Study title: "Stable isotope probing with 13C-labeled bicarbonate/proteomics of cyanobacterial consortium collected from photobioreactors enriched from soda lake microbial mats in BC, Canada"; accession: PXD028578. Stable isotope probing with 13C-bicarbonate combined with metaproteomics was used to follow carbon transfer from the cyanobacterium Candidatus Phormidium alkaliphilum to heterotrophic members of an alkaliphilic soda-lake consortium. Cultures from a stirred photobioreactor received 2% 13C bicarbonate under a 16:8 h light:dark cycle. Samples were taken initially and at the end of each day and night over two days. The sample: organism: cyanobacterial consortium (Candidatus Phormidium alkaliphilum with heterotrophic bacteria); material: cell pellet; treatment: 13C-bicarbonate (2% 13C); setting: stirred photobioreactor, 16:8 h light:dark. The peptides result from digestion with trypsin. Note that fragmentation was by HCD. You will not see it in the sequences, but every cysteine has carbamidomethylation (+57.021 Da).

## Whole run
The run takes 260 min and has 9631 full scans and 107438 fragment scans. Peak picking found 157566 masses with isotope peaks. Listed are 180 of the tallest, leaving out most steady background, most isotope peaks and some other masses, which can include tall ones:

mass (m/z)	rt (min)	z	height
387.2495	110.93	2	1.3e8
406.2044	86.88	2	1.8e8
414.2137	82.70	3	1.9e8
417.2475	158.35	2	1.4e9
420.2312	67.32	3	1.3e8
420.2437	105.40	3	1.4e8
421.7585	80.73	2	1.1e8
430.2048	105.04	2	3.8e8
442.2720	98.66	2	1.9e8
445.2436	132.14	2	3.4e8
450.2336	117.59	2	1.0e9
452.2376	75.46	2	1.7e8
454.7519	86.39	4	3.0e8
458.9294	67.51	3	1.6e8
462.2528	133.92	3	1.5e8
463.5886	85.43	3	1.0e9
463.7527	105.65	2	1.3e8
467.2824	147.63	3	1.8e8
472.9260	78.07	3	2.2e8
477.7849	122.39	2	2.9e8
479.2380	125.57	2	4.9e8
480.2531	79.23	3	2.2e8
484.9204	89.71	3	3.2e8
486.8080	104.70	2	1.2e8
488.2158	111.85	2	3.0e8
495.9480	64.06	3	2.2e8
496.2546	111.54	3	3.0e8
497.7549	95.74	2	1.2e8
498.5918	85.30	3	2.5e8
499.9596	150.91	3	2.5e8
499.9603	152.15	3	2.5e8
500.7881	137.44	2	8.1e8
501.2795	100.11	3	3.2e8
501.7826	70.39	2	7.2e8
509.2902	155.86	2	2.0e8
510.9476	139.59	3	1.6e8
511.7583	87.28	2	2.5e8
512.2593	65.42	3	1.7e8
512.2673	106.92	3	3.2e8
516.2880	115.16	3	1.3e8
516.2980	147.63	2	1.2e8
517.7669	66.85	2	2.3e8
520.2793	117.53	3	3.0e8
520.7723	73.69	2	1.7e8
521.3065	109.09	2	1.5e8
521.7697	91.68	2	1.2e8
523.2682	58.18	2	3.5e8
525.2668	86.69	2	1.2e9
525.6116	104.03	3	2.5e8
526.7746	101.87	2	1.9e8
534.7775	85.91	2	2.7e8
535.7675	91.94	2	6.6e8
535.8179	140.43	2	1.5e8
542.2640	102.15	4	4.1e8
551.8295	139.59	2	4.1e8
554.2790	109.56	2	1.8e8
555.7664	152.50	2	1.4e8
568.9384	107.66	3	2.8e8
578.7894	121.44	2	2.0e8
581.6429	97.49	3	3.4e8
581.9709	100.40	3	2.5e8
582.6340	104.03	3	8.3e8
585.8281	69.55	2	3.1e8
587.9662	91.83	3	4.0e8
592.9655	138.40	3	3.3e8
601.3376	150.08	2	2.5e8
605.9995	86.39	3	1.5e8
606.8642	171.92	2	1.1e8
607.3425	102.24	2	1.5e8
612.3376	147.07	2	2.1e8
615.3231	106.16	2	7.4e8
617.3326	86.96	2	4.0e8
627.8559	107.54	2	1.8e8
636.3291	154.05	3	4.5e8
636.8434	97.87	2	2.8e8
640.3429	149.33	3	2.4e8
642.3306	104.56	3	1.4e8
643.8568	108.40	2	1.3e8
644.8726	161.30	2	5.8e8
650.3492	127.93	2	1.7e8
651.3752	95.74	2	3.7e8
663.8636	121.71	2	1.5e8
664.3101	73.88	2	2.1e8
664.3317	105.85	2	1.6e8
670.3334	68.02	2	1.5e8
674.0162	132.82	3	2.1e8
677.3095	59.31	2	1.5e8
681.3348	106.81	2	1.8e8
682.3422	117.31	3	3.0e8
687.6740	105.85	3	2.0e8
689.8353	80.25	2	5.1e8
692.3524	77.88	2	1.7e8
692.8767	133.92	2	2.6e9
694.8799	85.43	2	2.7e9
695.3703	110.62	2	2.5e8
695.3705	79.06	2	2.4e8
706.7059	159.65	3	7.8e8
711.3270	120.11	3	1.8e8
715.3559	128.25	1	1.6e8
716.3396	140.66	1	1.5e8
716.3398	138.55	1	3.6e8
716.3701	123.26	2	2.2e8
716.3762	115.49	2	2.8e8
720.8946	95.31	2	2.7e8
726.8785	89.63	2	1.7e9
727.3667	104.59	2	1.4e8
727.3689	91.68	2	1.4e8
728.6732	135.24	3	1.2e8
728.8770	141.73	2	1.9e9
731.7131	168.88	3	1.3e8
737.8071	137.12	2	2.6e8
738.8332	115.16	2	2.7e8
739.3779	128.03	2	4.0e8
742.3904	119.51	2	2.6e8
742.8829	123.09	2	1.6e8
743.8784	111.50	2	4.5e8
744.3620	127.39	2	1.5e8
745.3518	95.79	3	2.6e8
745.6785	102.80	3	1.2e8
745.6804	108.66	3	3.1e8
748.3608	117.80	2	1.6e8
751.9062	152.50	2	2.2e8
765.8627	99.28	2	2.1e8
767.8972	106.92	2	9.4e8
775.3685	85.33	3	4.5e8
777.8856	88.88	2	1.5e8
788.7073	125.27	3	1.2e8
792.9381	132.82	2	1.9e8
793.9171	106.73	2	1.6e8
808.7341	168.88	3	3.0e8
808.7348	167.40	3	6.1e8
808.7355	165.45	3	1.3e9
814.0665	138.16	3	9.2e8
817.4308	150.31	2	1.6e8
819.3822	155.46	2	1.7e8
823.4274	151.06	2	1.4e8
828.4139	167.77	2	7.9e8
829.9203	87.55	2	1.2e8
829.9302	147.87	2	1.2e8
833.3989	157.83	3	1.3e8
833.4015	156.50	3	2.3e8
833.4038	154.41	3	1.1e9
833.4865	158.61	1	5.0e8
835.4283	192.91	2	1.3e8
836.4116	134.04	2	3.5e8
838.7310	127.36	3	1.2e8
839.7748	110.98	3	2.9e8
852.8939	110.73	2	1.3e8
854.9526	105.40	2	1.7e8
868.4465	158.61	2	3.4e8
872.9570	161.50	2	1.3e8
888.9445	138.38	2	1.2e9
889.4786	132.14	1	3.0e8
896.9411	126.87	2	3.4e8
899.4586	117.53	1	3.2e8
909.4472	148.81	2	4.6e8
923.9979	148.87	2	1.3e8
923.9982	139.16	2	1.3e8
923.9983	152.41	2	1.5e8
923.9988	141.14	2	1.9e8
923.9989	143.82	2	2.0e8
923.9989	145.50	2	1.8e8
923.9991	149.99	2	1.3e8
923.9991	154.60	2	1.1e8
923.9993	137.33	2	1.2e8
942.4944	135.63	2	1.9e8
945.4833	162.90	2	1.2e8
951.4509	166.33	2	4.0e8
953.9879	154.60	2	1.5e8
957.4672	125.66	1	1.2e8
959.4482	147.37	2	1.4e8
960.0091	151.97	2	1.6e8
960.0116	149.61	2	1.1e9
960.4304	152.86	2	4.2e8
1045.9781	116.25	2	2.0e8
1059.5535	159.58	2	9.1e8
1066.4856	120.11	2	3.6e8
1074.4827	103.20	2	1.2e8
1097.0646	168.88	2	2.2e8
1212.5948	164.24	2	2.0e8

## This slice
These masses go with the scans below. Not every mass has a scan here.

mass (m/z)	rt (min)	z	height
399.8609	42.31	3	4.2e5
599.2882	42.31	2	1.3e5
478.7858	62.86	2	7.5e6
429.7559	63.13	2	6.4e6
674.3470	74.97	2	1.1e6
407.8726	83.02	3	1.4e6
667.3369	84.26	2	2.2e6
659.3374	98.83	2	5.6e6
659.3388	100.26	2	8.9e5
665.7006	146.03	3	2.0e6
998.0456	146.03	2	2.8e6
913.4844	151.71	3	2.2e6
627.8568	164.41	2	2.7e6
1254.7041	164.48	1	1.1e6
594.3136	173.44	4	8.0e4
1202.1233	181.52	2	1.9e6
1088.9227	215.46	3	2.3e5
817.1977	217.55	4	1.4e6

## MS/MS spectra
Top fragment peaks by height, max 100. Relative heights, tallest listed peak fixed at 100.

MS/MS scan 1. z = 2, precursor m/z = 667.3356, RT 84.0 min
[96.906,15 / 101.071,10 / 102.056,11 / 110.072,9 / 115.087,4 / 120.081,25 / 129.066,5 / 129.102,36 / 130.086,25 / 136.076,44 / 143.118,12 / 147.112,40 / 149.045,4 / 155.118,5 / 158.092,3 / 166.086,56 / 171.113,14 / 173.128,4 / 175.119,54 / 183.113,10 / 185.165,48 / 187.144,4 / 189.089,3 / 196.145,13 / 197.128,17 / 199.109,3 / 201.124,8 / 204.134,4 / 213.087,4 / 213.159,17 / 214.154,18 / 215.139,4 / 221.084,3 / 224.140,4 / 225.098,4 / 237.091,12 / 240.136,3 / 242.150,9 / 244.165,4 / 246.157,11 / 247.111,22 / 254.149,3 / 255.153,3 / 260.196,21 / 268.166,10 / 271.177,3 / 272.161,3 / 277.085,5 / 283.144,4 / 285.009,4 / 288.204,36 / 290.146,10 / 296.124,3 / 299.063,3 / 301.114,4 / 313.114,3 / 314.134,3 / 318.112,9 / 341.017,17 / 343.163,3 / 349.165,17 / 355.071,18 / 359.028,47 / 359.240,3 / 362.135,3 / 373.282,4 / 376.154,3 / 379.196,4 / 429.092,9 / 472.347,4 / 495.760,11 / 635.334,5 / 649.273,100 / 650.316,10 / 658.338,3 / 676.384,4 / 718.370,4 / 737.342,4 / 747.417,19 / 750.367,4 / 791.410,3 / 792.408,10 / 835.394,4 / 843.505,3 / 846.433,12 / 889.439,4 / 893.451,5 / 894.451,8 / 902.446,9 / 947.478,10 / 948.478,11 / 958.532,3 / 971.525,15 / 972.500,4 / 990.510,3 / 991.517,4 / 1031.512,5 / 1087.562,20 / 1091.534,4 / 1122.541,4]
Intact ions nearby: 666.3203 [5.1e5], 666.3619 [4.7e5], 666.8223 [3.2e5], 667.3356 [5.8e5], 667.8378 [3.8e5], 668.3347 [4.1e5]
Possible peptides:
1. VM[+15.9949]EDQNEVLLK (0.90)
Peak annotations:
  147.112 y1
  260.196 y2
  373.282 y3
  472.347 y4
  843.505 y7
  958.532 y8
  1087.562 y9
  247.111 b2
  376.154 b3
  129.102 y1-H2O
  130.086 y1-NH3
  183.113 b2-CH4SO
  635.334 p-CH4SO++
  658.338 p-H2O++
  101.071 imm(Q)
  102.056 imm(E)

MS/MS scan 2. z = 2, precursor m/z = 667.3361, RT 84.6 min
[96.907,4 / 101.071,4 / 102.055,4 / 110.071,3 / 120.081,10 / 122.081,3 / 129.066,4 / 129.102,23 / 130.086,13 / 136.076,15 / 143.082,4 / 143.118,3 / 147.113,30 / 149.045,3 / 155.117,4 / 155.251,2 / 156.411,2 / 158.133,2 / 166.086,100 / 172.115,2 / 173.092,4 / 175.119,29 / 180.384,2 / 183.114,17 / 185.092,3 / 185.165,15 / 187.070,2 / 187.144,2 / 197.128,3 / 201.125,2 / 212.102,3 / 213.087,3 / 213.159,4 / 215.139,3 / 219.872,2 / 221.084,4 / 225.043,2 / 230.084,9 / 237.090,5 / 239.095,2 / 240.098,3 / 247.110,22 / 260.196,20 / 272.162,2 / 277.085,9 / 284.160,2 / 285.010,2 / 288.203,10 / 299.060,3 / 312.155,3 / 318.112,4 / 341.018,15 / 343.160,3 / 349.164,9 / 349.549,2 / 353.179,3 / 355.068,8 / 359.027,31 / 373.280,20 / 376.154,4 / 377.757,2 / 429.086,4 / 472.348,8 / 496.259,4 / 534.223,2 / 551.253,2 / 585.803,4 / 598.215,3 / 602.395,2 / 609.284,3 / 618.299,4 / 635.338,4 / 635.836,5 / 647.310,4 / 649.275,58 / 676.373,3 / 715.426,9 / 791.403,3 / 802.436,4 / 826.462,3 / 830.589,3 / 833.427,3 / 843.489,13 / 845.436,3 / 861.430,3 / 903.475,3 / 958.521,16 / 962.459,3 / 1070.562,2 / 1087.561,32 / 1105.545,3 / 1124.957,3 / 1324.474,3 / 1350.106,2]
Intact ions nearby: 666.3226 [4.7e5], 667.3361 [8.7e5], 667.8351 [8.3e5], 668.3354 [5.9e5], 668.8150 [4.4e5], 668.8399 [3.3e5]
Same precursor as scan 1. Shared peaks include scan 1's b3, y1, y2, y3, y4, y7, y8 and y9.
Possible peptides:
1. VM[+15.9949]EDQNEVLLK (0.99)
Peak annotations:
  147.113 y1
  260.196 y2
  373.280 y3
  472.348 y4
  715.426 y6
  843.489 y7
  958.521 y8
  1087.561 y9
  247.110 b2
  376.154 b3
  129.102 y1-H2O
  130.086 y1-NH3
  826.462 y7-NH3
  609.284 y10-NH3++
  183.114 b2-CH4SO
  312.155 b3-CH4SO
  635.338 p-CH4SO++
  343.160 internal NEV
  101.071 imm(Q)
  102.055 imm(E)
  635.836 p-CH4SO++ 13C

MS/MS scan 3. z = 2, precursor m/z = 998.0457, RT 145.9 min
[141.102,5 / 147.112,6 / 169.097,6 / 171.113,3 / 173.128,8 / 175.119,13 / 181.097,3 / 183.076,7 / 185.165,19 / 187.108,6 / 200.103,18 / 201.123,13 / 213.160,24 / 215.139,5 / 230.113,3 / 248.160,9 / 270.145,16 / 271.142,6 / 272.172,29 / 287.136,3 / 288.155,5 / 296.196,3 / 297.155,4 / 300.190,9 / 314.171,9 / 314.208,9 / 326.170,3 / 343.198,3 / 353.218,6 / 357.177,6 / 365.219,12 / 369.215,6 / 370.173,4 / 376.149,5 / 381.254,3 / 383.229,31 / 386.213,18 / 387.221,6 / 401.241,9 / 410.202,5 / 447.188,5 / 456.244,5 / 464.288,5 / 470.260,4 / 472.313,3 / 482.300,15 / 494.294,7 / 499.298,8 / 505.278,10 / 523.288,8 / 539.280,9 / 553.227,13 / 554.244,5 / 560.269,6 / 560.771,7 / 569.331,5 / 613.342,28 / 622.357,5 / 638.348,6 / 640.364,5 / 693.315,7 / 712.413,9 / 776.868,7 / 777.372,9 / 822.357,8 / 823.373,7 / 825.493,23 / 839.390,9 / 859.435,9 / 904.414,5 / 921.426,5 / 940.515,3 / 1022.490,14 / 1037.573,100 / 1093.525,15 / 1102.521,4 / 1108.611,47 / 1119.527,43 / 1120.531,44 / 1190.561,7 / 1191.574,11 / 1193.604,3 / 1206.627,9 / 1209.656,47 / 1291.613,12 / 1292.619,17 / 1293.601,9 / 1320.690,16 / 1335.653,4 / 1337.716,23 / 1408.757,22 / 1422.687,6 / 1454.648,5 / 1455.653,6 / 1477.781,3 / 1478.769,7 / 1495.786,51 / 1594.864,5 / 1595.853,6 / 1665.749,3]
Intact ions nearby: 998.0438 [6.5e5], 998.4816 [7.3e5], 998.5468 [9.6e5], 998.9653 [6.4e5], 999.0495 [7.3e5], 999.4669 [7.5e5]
Possible peptides:
1. IVTSVSAQTAPDLVNLNPR (0.99)
Peak annotations:
  175.119 y1
  272.172 y2
  386.213 y3
  499.298 y4
  613.342 y5
  712.413 y6
  825.493 y7
  940.515 y8
  1037.573 y9
  1108.611 y10
  1209.656 y11
  1337.716 y12
  1408.757 y13
  1495.786 y14
  1594.864 y15
  213.160 b2
  314.208 b3
  401.241 b4
  1320.690 y12-NH3
  1477.781 y14-H2O
  296.196 b3-H2O
  383.229 b4-H2O
  482.300 b5-H2O
  569.331 b6-H2O
  640.364 b7-H2O
  185.165 a2
  141.102 internal AP-CO
  169.097 internal AP
  173.128 internal VT-CO
  187.108 internal SV
  200.103 internal AQ
  201.123 internal VT
  230.113 internal QT
  270.145 internal TAP
  287.136 internal SAQ
  288.155 internal VTS
  326.170 internal PDL
  387.221 internal VTSV
  539.280 internal PDLVN
  1595.853 y15 13C

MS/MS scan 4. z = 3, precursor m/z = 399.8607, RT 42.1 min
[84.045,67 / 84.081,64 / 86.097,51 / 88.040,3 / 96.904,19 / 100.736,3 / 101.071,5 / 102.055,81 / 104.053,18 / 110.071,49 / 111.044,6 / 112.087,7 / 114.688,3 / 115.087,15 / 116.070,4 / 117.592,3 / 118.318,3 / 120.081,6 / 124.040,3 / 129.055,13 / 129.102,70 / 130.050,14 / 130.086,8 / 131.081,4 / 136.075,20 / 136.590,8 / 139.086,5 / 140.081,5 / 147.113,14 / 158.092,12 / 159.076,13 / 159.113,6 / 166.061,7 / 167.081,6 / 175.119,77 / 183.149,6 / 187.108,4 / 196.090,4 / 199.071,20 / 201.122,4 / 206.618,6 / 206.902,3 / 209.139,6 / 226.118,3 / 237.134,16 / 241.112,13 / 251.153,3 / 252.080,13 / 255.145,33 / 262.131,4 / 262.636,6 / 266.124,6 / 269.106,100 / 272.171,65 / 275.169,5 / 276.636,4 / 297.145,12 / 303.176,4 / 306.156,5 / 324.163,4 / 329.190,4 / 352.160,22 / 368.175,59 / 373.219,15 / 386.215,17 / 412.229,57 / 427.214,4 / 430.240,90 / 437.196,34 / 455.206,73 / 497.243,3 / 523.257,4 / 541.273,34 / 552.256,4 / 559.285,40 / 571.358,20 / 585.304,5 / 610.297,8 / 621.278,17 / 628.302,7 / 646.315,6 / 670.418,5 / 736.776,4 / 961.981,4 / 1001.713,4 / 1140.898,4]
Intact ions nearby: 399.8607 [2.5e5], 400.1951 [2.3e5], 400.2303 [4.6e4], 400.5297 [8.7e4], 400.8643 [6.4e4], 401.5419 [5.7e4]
Possible peptides:
1. MHVSPSEGTPR (0.99)
Peak annotations:
  175.119 y1
  272.171 y2
  136.590 y2++
  373.219 y3
  430.240 y4
  559.285 y5
  646.315 y6
  269.106 b2
  368.175 b3
  455.206 b4
  552.256 b5
  276.636 b5++
  158.092 y1-NH3
  255.145 y2-NH3
  412.229 y4-H2O
  206.618 y4-H2O++
  541.273 y5-H2O
  628.302 y6-H2O
  437.196 b4-H2O
  621.278 b6-H2O
  241.112 a2
  427.214 a4
  131.081 internal GT-CO
  159.076 internal GT
  159.113 internal VS-CO
  187.108 internal VS
  209.139 internal HV-CO
  237.134 internal HV
  306.156 internal HVS-H2O
  324.163 internal HVS
  84.045 imm(E-H2O)
  102.055 imm(E)
  104.053 imm(M)
  110.071 imm(H)
  112.087 imm(R-NH3)

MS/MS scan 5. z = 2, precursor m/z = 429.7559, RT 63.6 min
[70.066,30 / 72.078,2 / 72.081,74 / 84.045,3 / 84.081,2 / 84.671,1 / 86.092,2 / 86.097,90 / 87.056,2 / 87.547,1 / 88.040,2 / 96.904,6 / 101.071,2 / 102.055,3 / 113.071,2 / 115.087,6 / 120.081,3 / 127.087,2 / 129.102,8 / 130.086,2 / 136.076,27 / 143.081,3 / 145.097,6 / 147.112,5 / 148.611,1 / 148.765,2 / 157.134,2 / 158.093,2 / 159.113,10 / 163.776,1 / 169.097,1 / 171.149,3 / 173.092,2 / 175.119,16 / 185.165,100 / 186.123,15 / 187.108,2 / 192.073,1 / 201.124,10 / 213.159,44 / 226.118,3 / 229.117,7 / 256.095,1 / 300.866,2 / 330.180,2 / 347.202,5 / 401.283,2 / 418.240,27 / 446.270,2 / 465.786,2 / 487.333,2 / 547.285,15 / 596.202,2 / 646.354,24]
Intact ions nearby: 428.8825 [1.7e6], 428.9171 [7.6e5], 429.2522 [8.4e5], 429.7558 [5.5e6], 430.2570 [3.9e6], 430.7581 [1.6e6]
Possible peptides:
1. LVVEAATR (0.98)
Peak annotations:
  175.119 y1
  347.202 y3
  418.240 y4
  547.285 y5
  646.354 y6
  213.159 b2
  158.093 y1-NH3
  330.180 y3-NH3
  185.165 a2
  115.087 internal AA-CO
  143.081 internal AA
  145.097 internal AT-CO
  173.092 internal AT
  201.124 internal VE-CO
  229.117 internal VE
  72.081 imm(V)
  84.045 imm(E-H2O)
  86.097 imm(L/I)
  102.055 imm(E)

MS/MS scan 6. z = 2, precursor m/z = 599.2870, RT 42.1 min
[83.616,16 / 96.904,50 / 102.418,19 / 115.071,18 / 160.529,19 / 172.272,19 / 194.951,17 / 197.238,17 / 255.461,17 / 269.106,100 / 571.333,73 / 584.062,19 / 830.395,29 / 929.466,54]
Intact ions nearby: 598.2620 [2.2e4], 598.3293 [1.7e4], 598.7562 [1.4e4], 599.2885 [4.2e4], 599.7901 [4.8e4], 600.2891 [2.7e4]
Possible peptides:
1. MHVSPSEGTPR (0.60)
Peak annotations:
  830.395 y8
  929.466 y9
  269.106 b2

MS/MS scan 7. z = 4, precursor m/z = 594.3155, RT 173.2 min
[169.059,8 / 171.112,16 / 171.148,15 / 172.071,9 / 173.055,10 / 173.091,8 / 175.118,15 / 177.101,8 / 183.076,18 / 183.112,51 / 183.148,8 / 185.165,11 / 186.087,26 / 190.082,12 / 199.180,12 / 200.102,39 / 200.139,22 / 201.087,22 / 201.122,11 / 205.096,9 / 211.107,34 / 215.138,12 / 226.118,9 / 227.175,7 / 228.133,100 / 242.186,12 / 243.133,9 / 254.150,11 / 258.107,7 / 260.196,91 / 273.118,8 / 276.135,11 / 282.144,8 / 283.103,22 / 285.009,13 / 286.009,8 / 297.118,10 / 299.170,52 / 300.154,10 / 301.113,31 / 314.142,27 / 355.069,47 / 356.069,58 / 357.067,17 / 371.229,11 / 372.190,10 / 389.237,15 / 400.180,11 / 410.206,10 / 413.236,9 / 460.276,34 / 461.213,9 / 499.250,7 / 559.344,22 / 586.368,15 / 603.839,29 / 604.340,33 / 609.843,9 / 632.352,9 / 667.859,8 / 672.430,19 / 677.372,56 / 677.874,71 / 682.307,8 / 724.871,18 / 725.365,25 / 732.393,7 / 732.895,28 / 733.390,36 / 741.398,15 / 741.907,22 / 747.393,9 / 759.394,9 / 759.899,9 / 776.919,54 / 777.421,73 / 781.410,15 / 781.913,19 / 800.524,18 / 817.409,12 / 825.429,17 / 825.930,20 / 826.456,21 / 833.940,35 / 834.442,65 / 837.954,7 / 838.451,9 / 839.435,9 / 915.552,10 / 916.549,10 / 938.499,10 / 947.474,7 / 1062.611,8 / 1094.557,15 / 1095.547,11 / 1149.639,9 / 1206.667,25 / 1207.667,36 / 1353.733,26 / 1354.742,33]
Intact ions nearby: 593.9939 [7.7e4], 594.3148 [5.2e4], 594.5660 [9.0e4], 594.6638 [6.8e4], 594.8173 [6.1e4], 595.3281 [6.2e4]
Possible peptides:
1. N[+0.9840]GQVVAELIDDTYKTHTGGILK as its M+1 isotope (0.75)
2. NGQ[+0.9840]VVAELIDDTYKTHTGGILK as its M+1 isotope (0.05)
Peak annotations (first sequence):
  260.196 y2
  609.843 y11++
  724.871 y13++
  781.410 y14++
  837.954 y15++
  173.055 b2
  301.113 b3
  400.180 b4
  499.250 b5
  242.186 y2-H2O
  283.103 b3-H2O
  682.307 b7-NH3
  273.118 a3
  781.913 y14++ 13C
  838.451 y15++ 13C

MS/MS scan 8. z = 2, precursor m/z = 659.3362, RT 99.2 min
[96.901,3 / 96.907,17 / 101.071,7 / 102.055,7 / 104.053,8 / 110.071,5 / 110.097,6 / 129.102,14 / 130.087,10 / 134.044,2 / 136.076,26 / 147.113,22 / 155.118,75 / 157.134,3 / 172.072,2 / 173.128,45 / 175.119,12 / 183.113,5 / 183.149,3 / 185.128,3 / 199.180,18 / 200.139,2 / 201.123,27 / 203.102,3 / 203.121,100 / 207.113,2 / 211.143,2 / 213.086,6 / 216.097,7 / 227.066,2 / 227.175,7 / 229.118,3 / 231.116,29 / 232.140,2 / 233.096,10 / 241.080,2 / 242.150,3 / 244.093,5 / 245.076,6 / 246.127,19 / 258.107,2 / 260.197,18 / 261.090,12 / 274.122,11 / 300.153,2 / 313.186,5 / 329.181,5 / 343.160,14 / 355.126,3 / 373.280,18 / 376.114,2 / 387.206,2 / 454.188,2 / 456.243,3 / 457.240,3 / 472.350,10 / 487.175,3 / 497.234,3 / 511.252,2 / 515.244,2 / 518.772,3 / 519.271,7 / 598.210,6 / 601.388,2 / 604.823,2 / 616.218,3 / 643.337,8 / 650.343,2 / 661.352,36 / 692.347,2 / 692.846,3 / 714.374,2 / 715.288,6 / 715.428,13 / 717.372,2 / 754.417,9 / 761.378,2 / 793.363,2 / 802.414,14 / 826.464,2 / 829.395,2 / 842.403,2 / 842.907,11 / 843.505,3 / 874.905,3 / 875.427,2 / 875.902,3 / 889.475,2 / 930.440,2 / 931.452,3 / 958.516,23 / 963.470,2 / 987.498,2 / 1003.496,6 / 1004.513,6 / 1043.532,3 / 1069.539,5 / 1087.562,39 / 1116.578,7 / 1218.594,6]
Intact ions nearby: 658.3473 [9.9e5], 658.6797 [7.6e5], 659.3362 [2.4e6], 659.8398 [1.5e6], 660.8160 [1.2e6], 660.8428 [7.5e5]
Relative to scan 1, this peptide measures about 16.00 Da lighter. The peaks in common include that scan's y1, y2, y3, y4, y8 and y9. Shifted by that mass: scan 1's b2 to 231.116.
Possible peptides:
1. VMEDQNEVLLK (0.90)
Peak annotations:
  147.113 y1
  260.197 y2
  373.280 y3
  472.350 y4
  601.388 y5
  715.428 y6
  958.516 y8
  1087.562 y9
  1218.594 y10
  231.116 b2
  129.102 y1-H2O
  130.087 y1-NH3
  826.464 y7-NH3
  203.121 a2
  343.160 internal NEV
  376.114 internal MED
  456.243 internal NEVL
  487.175 internal EDQN
  101.071 imm(Q)
  102.055 imm(E)
  104.053 imm(M)

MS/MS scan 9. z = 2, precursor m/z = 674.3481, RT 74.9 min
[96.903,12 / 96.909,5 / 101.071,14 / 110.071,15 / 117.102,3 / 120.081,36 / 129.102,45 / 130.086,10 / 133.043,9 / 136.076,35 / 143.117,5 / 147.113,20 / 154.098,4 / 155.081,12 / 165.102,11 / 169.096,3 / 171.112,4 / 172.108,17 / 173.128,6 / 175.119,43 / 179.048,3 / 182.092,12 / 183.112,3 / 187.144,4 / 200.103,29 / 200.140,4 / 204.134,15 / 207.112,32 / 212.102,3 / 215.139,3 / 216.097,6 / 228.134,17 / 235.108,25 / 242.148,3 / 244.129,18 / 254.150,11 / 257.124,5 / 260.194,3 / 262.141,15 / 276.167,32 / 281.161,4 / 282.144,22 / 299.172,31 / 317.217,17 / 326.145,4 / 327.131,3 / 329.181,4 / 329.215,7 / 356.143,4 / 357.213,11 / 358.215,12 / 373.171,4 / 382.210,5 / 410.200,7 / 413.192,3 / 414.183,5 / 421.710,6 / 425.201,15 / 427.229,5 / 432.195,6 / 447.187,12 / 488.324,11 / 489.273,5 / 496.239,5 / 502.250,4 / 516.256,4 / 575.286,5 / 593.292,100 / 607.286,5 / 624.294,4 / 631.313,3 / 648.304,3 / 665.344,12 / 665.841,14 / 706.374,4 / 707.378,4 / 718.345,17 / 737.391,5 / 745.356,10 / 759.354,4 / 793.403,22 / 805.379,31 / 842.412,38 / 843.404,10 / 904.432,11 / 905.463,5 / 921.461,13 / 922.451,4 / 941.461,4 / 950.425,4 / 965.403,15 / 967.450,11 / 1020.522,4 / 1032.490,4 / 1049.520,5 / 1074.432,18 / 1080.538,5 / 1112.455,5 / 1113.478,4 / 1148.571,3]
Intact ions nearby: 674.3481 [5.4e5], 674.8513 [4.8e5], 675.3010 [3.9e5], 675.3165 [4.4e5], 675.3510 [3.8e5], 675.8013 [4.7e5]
Possible peptides:
1. QAVQQSIPAYDK (0.99)
Peak annotations:
  147.113 y1
  262.141 y2
  425.201 y3
  496.239 y4
  593.292 y5
  706.374 y6
  793.403 y7
  921.461 y8
  1049.520 y9
  200.103 b2
  299.172 b3
  427.229 b4
  129.102 y1-H2O
  130.086 y1-NH3
  244.129 y2-H2O
  575.286 y5-H2O
  904.432 y8-NH3
  1032.490 y9-NH3
  516.256 y9-H2O++
  182.092 b2-H2O
  281.161 b3-H2O
  282.144 b3-NH3
  410.200 b4-NH3
  737.391 b7-H2O
  101.071 a1
  172.108 a2
  665.344 p-H2O++
  665.841 p-NH3++
  329.181 internal QSI
  447.187 internal PAYD
  136.076 imm(Y)

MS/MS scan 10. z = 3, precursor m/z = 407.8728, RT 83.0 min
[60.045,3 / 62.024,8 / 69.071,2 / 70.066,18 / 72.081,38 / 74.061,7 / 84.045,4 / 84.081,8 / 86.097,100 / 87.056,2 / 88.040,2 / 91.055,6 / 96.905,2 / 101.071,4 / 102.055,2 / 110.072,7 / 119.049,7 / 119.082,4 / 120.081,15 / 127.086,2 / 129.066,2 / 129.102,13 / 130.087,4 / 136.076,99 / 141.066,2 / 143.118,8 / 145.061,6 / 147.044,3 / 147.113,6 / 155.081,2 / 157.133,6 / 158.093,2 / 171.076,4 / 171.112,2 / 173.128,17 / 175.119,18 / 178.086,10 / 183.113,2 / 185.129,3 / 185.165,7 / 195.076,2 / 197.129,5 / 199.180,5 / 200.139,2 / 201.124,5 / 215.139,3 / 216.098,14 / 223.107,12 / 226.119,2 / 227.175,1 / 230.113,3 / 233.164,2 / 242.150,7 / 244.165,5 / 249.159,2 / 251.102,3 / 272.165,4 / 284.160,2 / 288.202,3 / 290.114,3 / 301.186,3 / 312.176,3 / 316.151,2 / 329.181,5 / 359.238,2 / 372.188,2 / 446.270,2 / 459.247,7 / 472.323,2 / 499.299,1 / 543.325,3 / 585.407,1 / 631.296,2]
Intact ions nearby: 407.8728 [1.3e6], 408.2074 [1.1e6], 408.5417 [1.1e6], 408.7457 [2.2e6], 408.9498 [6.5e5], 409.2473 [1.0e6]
Possible peptides:
1. YSGALVGDFHR (0.98)
Peak annotations:
  175.119 y1
  312.176 y2
  459.247 y3
  631.296 y5
  316.151 y5++
  251.102 b2
  158.093 y1-NH3
  290.114 b3-H2O
  223.107 a2
  101.071 internal GA-CO
  129.066 internal GA
  145.061 internal SG
  157.133 internal AL-CO
  185.129 internal AL
  216.098 internal SGA
  242.150 internal GAL
  329.181 internal SGAL
  60.045 imm(S)
  72.081 imm(V)
  86.097 imm(L/I)
  88.040 imm(D)
  110.072 imm(H)
  120.081 imm(F)
  136.076 imm(Y)

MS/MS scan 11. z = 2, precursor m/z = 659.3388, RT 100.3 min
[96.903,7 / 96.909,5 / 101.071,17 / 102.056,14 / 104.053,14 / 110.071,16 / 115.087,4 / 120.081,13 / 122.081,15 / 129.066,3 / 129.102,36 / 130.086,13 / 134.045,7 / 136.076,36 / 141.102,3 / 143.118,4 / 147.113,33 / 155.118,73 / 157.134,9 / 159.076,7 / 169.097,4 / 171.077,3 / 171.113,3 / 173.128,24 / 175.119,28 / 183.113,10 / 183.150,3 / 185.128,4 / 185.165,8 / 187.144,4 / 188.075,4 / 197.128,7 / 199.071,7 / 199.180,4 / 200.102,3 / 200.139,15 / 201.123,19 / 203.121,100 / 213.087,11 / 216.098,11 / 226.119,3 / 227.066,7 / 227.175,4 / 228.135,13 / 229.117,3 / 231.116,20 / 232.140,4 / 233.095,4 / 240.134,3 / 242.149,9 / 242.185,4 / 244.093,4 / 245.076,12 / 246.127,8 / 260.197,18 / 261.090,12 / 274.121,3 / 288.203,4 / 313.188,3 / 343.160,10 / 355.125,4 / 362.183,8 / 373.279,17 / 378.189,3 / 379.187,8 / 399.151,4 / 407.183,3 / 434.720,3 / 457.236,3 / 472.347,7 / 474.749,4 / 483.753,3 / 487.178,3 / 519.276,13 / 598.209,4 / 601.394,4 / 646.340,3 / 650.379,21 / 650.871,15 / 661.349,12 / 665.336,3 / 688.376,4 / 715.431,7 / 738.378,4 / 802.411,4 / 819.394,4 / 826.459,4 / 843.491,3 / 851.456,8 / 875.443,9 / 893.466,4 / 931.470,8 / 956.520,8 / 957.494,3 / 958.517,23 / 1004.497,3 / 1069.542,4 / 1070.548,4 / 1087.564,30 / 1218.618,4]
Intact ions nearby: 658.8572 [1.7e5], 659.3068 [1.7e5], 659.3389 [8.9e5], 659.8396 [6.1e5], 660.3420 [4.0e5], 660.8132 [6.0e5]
Same precursor as scan 8. The peaks in common include that scan's y2, y3, y4, y5, y6, y8, y9 and y10.
Possible peptides:
1. VMEDQNEVLLK (0.99)
Peak annotations:
  147.113 y1
  260.197 y2
  373.279 y3
  472.347 y4
  601.394 y5
  715.431 y6
  843.491 y7
  958.517 y8
  1087.564 y9
  1218.618 y10
  231.116 b2
  129.102 y1-H2O
  130.086 y1-NH3
  242.185 y2-H2O
  826.459 y7-NH3
  1069.542 y9-H2O
  1070.548 y9-NH3
  203.121 a2
  343.160 internal NEV
  487.178 internal EDQN
  101.071 imm(Q)
  102.056 imm(E)
  104.053 imm(M)

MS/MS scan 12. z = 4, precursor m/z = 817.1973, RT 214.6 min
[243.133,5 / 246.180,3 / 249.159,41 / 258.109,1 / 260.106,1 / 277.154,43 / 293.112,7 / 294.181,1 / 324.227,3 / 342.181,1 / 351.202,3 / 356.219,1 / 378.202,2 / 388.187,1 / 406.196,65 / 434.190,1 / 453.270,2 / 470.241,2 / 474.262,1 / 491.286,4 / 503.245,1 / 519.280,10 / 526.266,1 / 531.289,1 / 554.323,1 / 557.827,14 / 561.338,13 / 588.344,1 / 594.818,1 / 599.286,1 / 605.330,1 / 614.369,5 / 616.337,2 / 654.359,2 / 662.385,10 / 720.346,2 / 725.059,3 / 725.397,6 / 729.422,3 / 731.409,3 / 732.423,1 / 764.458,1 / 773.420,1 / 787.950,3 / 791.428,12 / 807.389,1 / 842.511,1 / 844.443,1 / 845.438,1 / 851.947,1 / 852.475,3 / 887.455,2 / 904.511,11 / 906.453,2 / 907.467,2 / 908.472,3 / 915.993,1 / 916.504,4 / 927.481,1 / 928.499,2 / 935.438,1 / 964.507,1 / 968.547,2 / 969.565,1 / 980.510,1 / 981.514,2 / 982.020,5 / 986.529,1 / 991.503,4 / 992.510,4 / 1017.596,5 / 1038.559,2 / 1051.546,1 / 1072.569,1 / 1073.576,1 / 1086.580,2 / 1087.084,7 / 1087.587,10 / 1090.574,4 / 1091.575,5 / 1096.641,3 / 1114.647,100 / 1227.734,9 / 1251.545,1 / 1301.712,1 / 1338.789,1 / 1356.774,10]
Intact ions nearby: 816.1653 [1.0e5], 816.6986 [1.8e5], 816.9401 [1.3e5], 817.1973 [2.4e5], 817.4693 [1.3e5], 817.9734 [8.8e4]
Possible peptides: none found

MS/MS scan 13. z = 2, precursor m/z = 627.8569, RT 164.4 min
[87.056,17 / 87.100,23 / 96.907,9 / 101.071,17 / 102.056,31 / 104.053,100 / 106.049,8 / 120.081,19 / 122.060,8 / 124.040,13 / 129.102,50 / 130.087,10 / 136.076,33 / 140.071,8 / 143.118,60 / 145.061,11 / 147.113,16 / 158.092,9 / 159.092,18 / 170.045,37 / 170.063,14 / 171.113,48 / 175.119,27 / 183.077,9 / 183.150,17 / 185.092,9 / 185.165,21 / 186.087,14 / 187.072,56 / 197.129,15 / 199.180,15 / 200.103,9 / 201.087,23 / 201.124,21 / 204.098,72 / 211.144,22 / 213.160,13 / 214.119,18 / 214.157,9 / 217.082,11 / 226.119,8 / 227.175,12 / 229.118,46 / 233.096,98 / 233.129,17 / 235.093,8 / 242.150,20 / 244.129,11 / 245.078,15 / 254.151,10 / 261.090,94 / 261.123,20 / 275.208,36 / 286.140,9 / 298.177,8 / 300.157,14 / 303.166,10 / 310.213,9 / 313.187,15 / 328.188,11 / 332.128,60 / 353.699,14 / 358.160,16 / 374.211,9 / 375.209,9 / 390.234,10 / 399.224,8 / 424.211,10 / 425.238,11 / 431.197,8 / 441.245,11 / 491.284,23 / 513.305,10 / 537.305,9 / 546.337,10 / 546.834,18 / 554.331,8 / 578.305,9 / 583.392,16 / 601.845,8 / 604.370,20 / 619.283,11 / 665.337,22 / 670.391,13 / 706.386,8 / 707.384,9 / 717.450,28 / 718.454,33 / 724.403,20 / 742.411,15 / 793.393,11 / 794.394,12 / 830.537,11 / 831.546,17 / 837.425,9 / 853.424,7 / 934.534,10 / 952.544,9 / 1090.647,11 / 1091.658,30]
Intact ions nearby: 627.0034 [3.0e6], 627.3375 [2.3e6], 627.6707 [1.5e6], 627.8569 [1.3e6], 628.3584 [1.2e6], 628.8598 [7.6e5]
Possible peptides:
1. QLAQLTSPLVNA (0.98)
Peak annotations:
  204.098 y2
  303.166 y3
  513.305 y5
  242.150 b2
  313.187 b3
  441.245 b4
  554.331 b5
  742.411 b7
  952.544 b9
  186.087 y2-H2O
  187.072 y2-NH3
  286.140 y3-NH3
  399.224 y4-NH3
  537.305 b5-NH3
  724.403 b7-H2O
  934.534 b9-H2O
  101.071 a1
  214.157 a2
  87.056 imm(N)

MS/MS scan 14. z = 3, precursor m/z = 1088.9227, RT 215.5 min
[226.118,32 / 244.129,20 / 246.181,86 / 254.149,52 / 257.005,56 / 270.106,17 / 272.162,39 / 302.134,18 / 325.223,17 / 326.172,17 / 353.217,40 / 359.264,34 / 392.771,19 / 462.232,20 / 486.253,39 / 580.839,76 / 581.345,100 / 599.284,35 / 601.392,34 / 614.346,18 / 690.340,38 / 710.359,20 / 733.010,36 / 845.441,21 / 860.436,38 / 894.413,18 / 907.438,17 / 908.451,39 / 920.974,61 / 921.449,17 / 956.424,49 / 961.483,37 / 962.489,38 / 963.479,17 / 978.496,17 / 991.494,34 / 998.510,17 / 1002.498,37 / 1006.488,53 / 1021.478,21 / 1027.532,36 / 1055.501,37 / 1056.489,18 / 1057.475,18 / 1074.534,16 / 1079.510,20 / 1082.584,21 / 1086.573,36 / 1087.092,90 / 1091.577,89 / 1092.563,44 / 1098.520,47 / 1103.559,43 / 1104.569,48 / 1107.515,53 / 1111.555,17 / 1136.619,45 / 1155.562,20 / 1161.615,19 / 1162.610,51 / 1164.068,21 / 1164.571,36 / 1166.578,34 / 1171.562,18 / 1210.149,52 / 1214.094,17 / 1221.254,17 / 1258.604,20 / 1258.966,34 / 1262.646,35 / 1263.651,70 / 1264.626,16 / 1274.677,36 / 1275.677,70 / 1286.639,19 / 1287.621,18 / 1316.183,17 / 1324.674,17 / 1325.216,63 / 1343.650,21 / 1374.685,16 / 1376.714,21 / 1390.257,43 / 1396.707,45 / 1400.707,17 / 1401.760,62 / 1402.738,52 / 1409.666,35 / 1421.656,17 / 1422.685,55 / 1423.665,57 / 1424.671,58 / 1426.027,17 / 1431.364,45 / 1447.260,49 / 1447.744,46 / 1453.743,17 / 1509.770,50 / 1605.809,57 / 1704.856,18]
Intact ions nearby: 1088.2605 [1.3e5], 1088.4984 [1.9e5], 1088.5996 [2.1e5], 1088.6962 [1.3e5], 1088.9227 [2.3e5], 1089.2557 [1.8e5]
Possible peptides:
1. IASVDKTEFVPLM[+15.9949]QDLYSQPIRDELIVK as its M+1 isotope (0.45)
Peak annotations:
  246.181 y2
  359.264 y3
  601.392 y5
  1447.260 y24++
  272.162 b3
  486.253 b5
  614.346 b6
  991.494 b9
  1447.744 b13
  1027.532 b18++
  1274.677 b22++
  1396.707 b24++
  1509.770 b26++
  254.149 b3-H2O
  353.217 b4-H2O
  1082.584 p-H2O+++

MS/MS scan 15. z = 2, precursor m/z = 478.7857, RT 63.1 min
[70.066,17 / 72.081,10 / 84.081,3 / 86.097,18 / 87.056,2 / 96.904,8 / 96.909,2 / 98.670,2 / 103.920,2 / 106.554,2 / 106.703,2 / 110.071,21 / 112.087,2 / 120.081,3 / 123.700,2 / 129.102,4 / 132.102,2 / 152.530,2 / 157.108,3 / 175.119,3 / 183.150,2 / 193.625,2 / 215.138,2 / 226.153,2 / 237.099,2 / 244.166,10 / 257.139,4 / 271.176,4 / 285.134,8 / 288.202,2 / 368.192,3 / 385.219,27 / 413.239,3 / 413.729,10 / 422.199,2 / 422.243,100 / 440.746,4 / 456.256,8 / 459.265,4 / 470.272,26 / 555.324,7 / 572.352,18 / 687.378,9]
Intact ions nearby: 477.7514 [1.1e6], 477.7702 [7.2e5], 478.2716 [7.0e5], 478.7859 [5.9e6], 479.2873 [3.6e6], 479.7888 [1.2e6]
Possible peptides: none found

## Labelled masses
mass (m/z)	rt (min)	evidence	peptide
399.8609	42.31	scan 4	MHVSPSEGTPR
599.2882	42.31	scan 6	MHVSPSEGTPR (uncertain)
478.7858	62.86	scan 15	unknown
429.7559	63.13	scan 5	LVVEAATR
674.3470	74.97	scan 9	QAVQQSIPAYDK
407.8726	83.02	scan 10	YSGALVGDFHR
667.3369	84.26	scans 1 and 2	VM[+15.9949]EDQNEVLLK
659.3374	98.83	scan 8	VMEDQNEVLLK
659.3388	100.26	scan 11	VMEDQNEVLLK
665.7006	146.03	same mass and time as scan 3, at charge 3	IVTSVSAQTAPDLVNLNPR
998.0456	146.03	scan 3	IVTSVSAQTAPDLVNLNPR
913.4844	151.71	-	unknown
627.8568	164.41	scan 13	QLAQLTSPLVNA
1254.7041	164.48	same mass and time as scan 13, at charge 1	QLAQLTSPLVNA
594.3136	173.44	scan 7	N[+0.9840]GQVVAELIDDTYKTHTGGILK as its M+1 isotope (uncertain)
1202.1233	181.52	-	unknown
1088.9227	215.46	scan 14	IASVDKTEFVPLM[+15.9949]QDLYSQPIRDELIVK as its M+1 isotope (only a guess)
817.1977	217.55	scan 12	unknown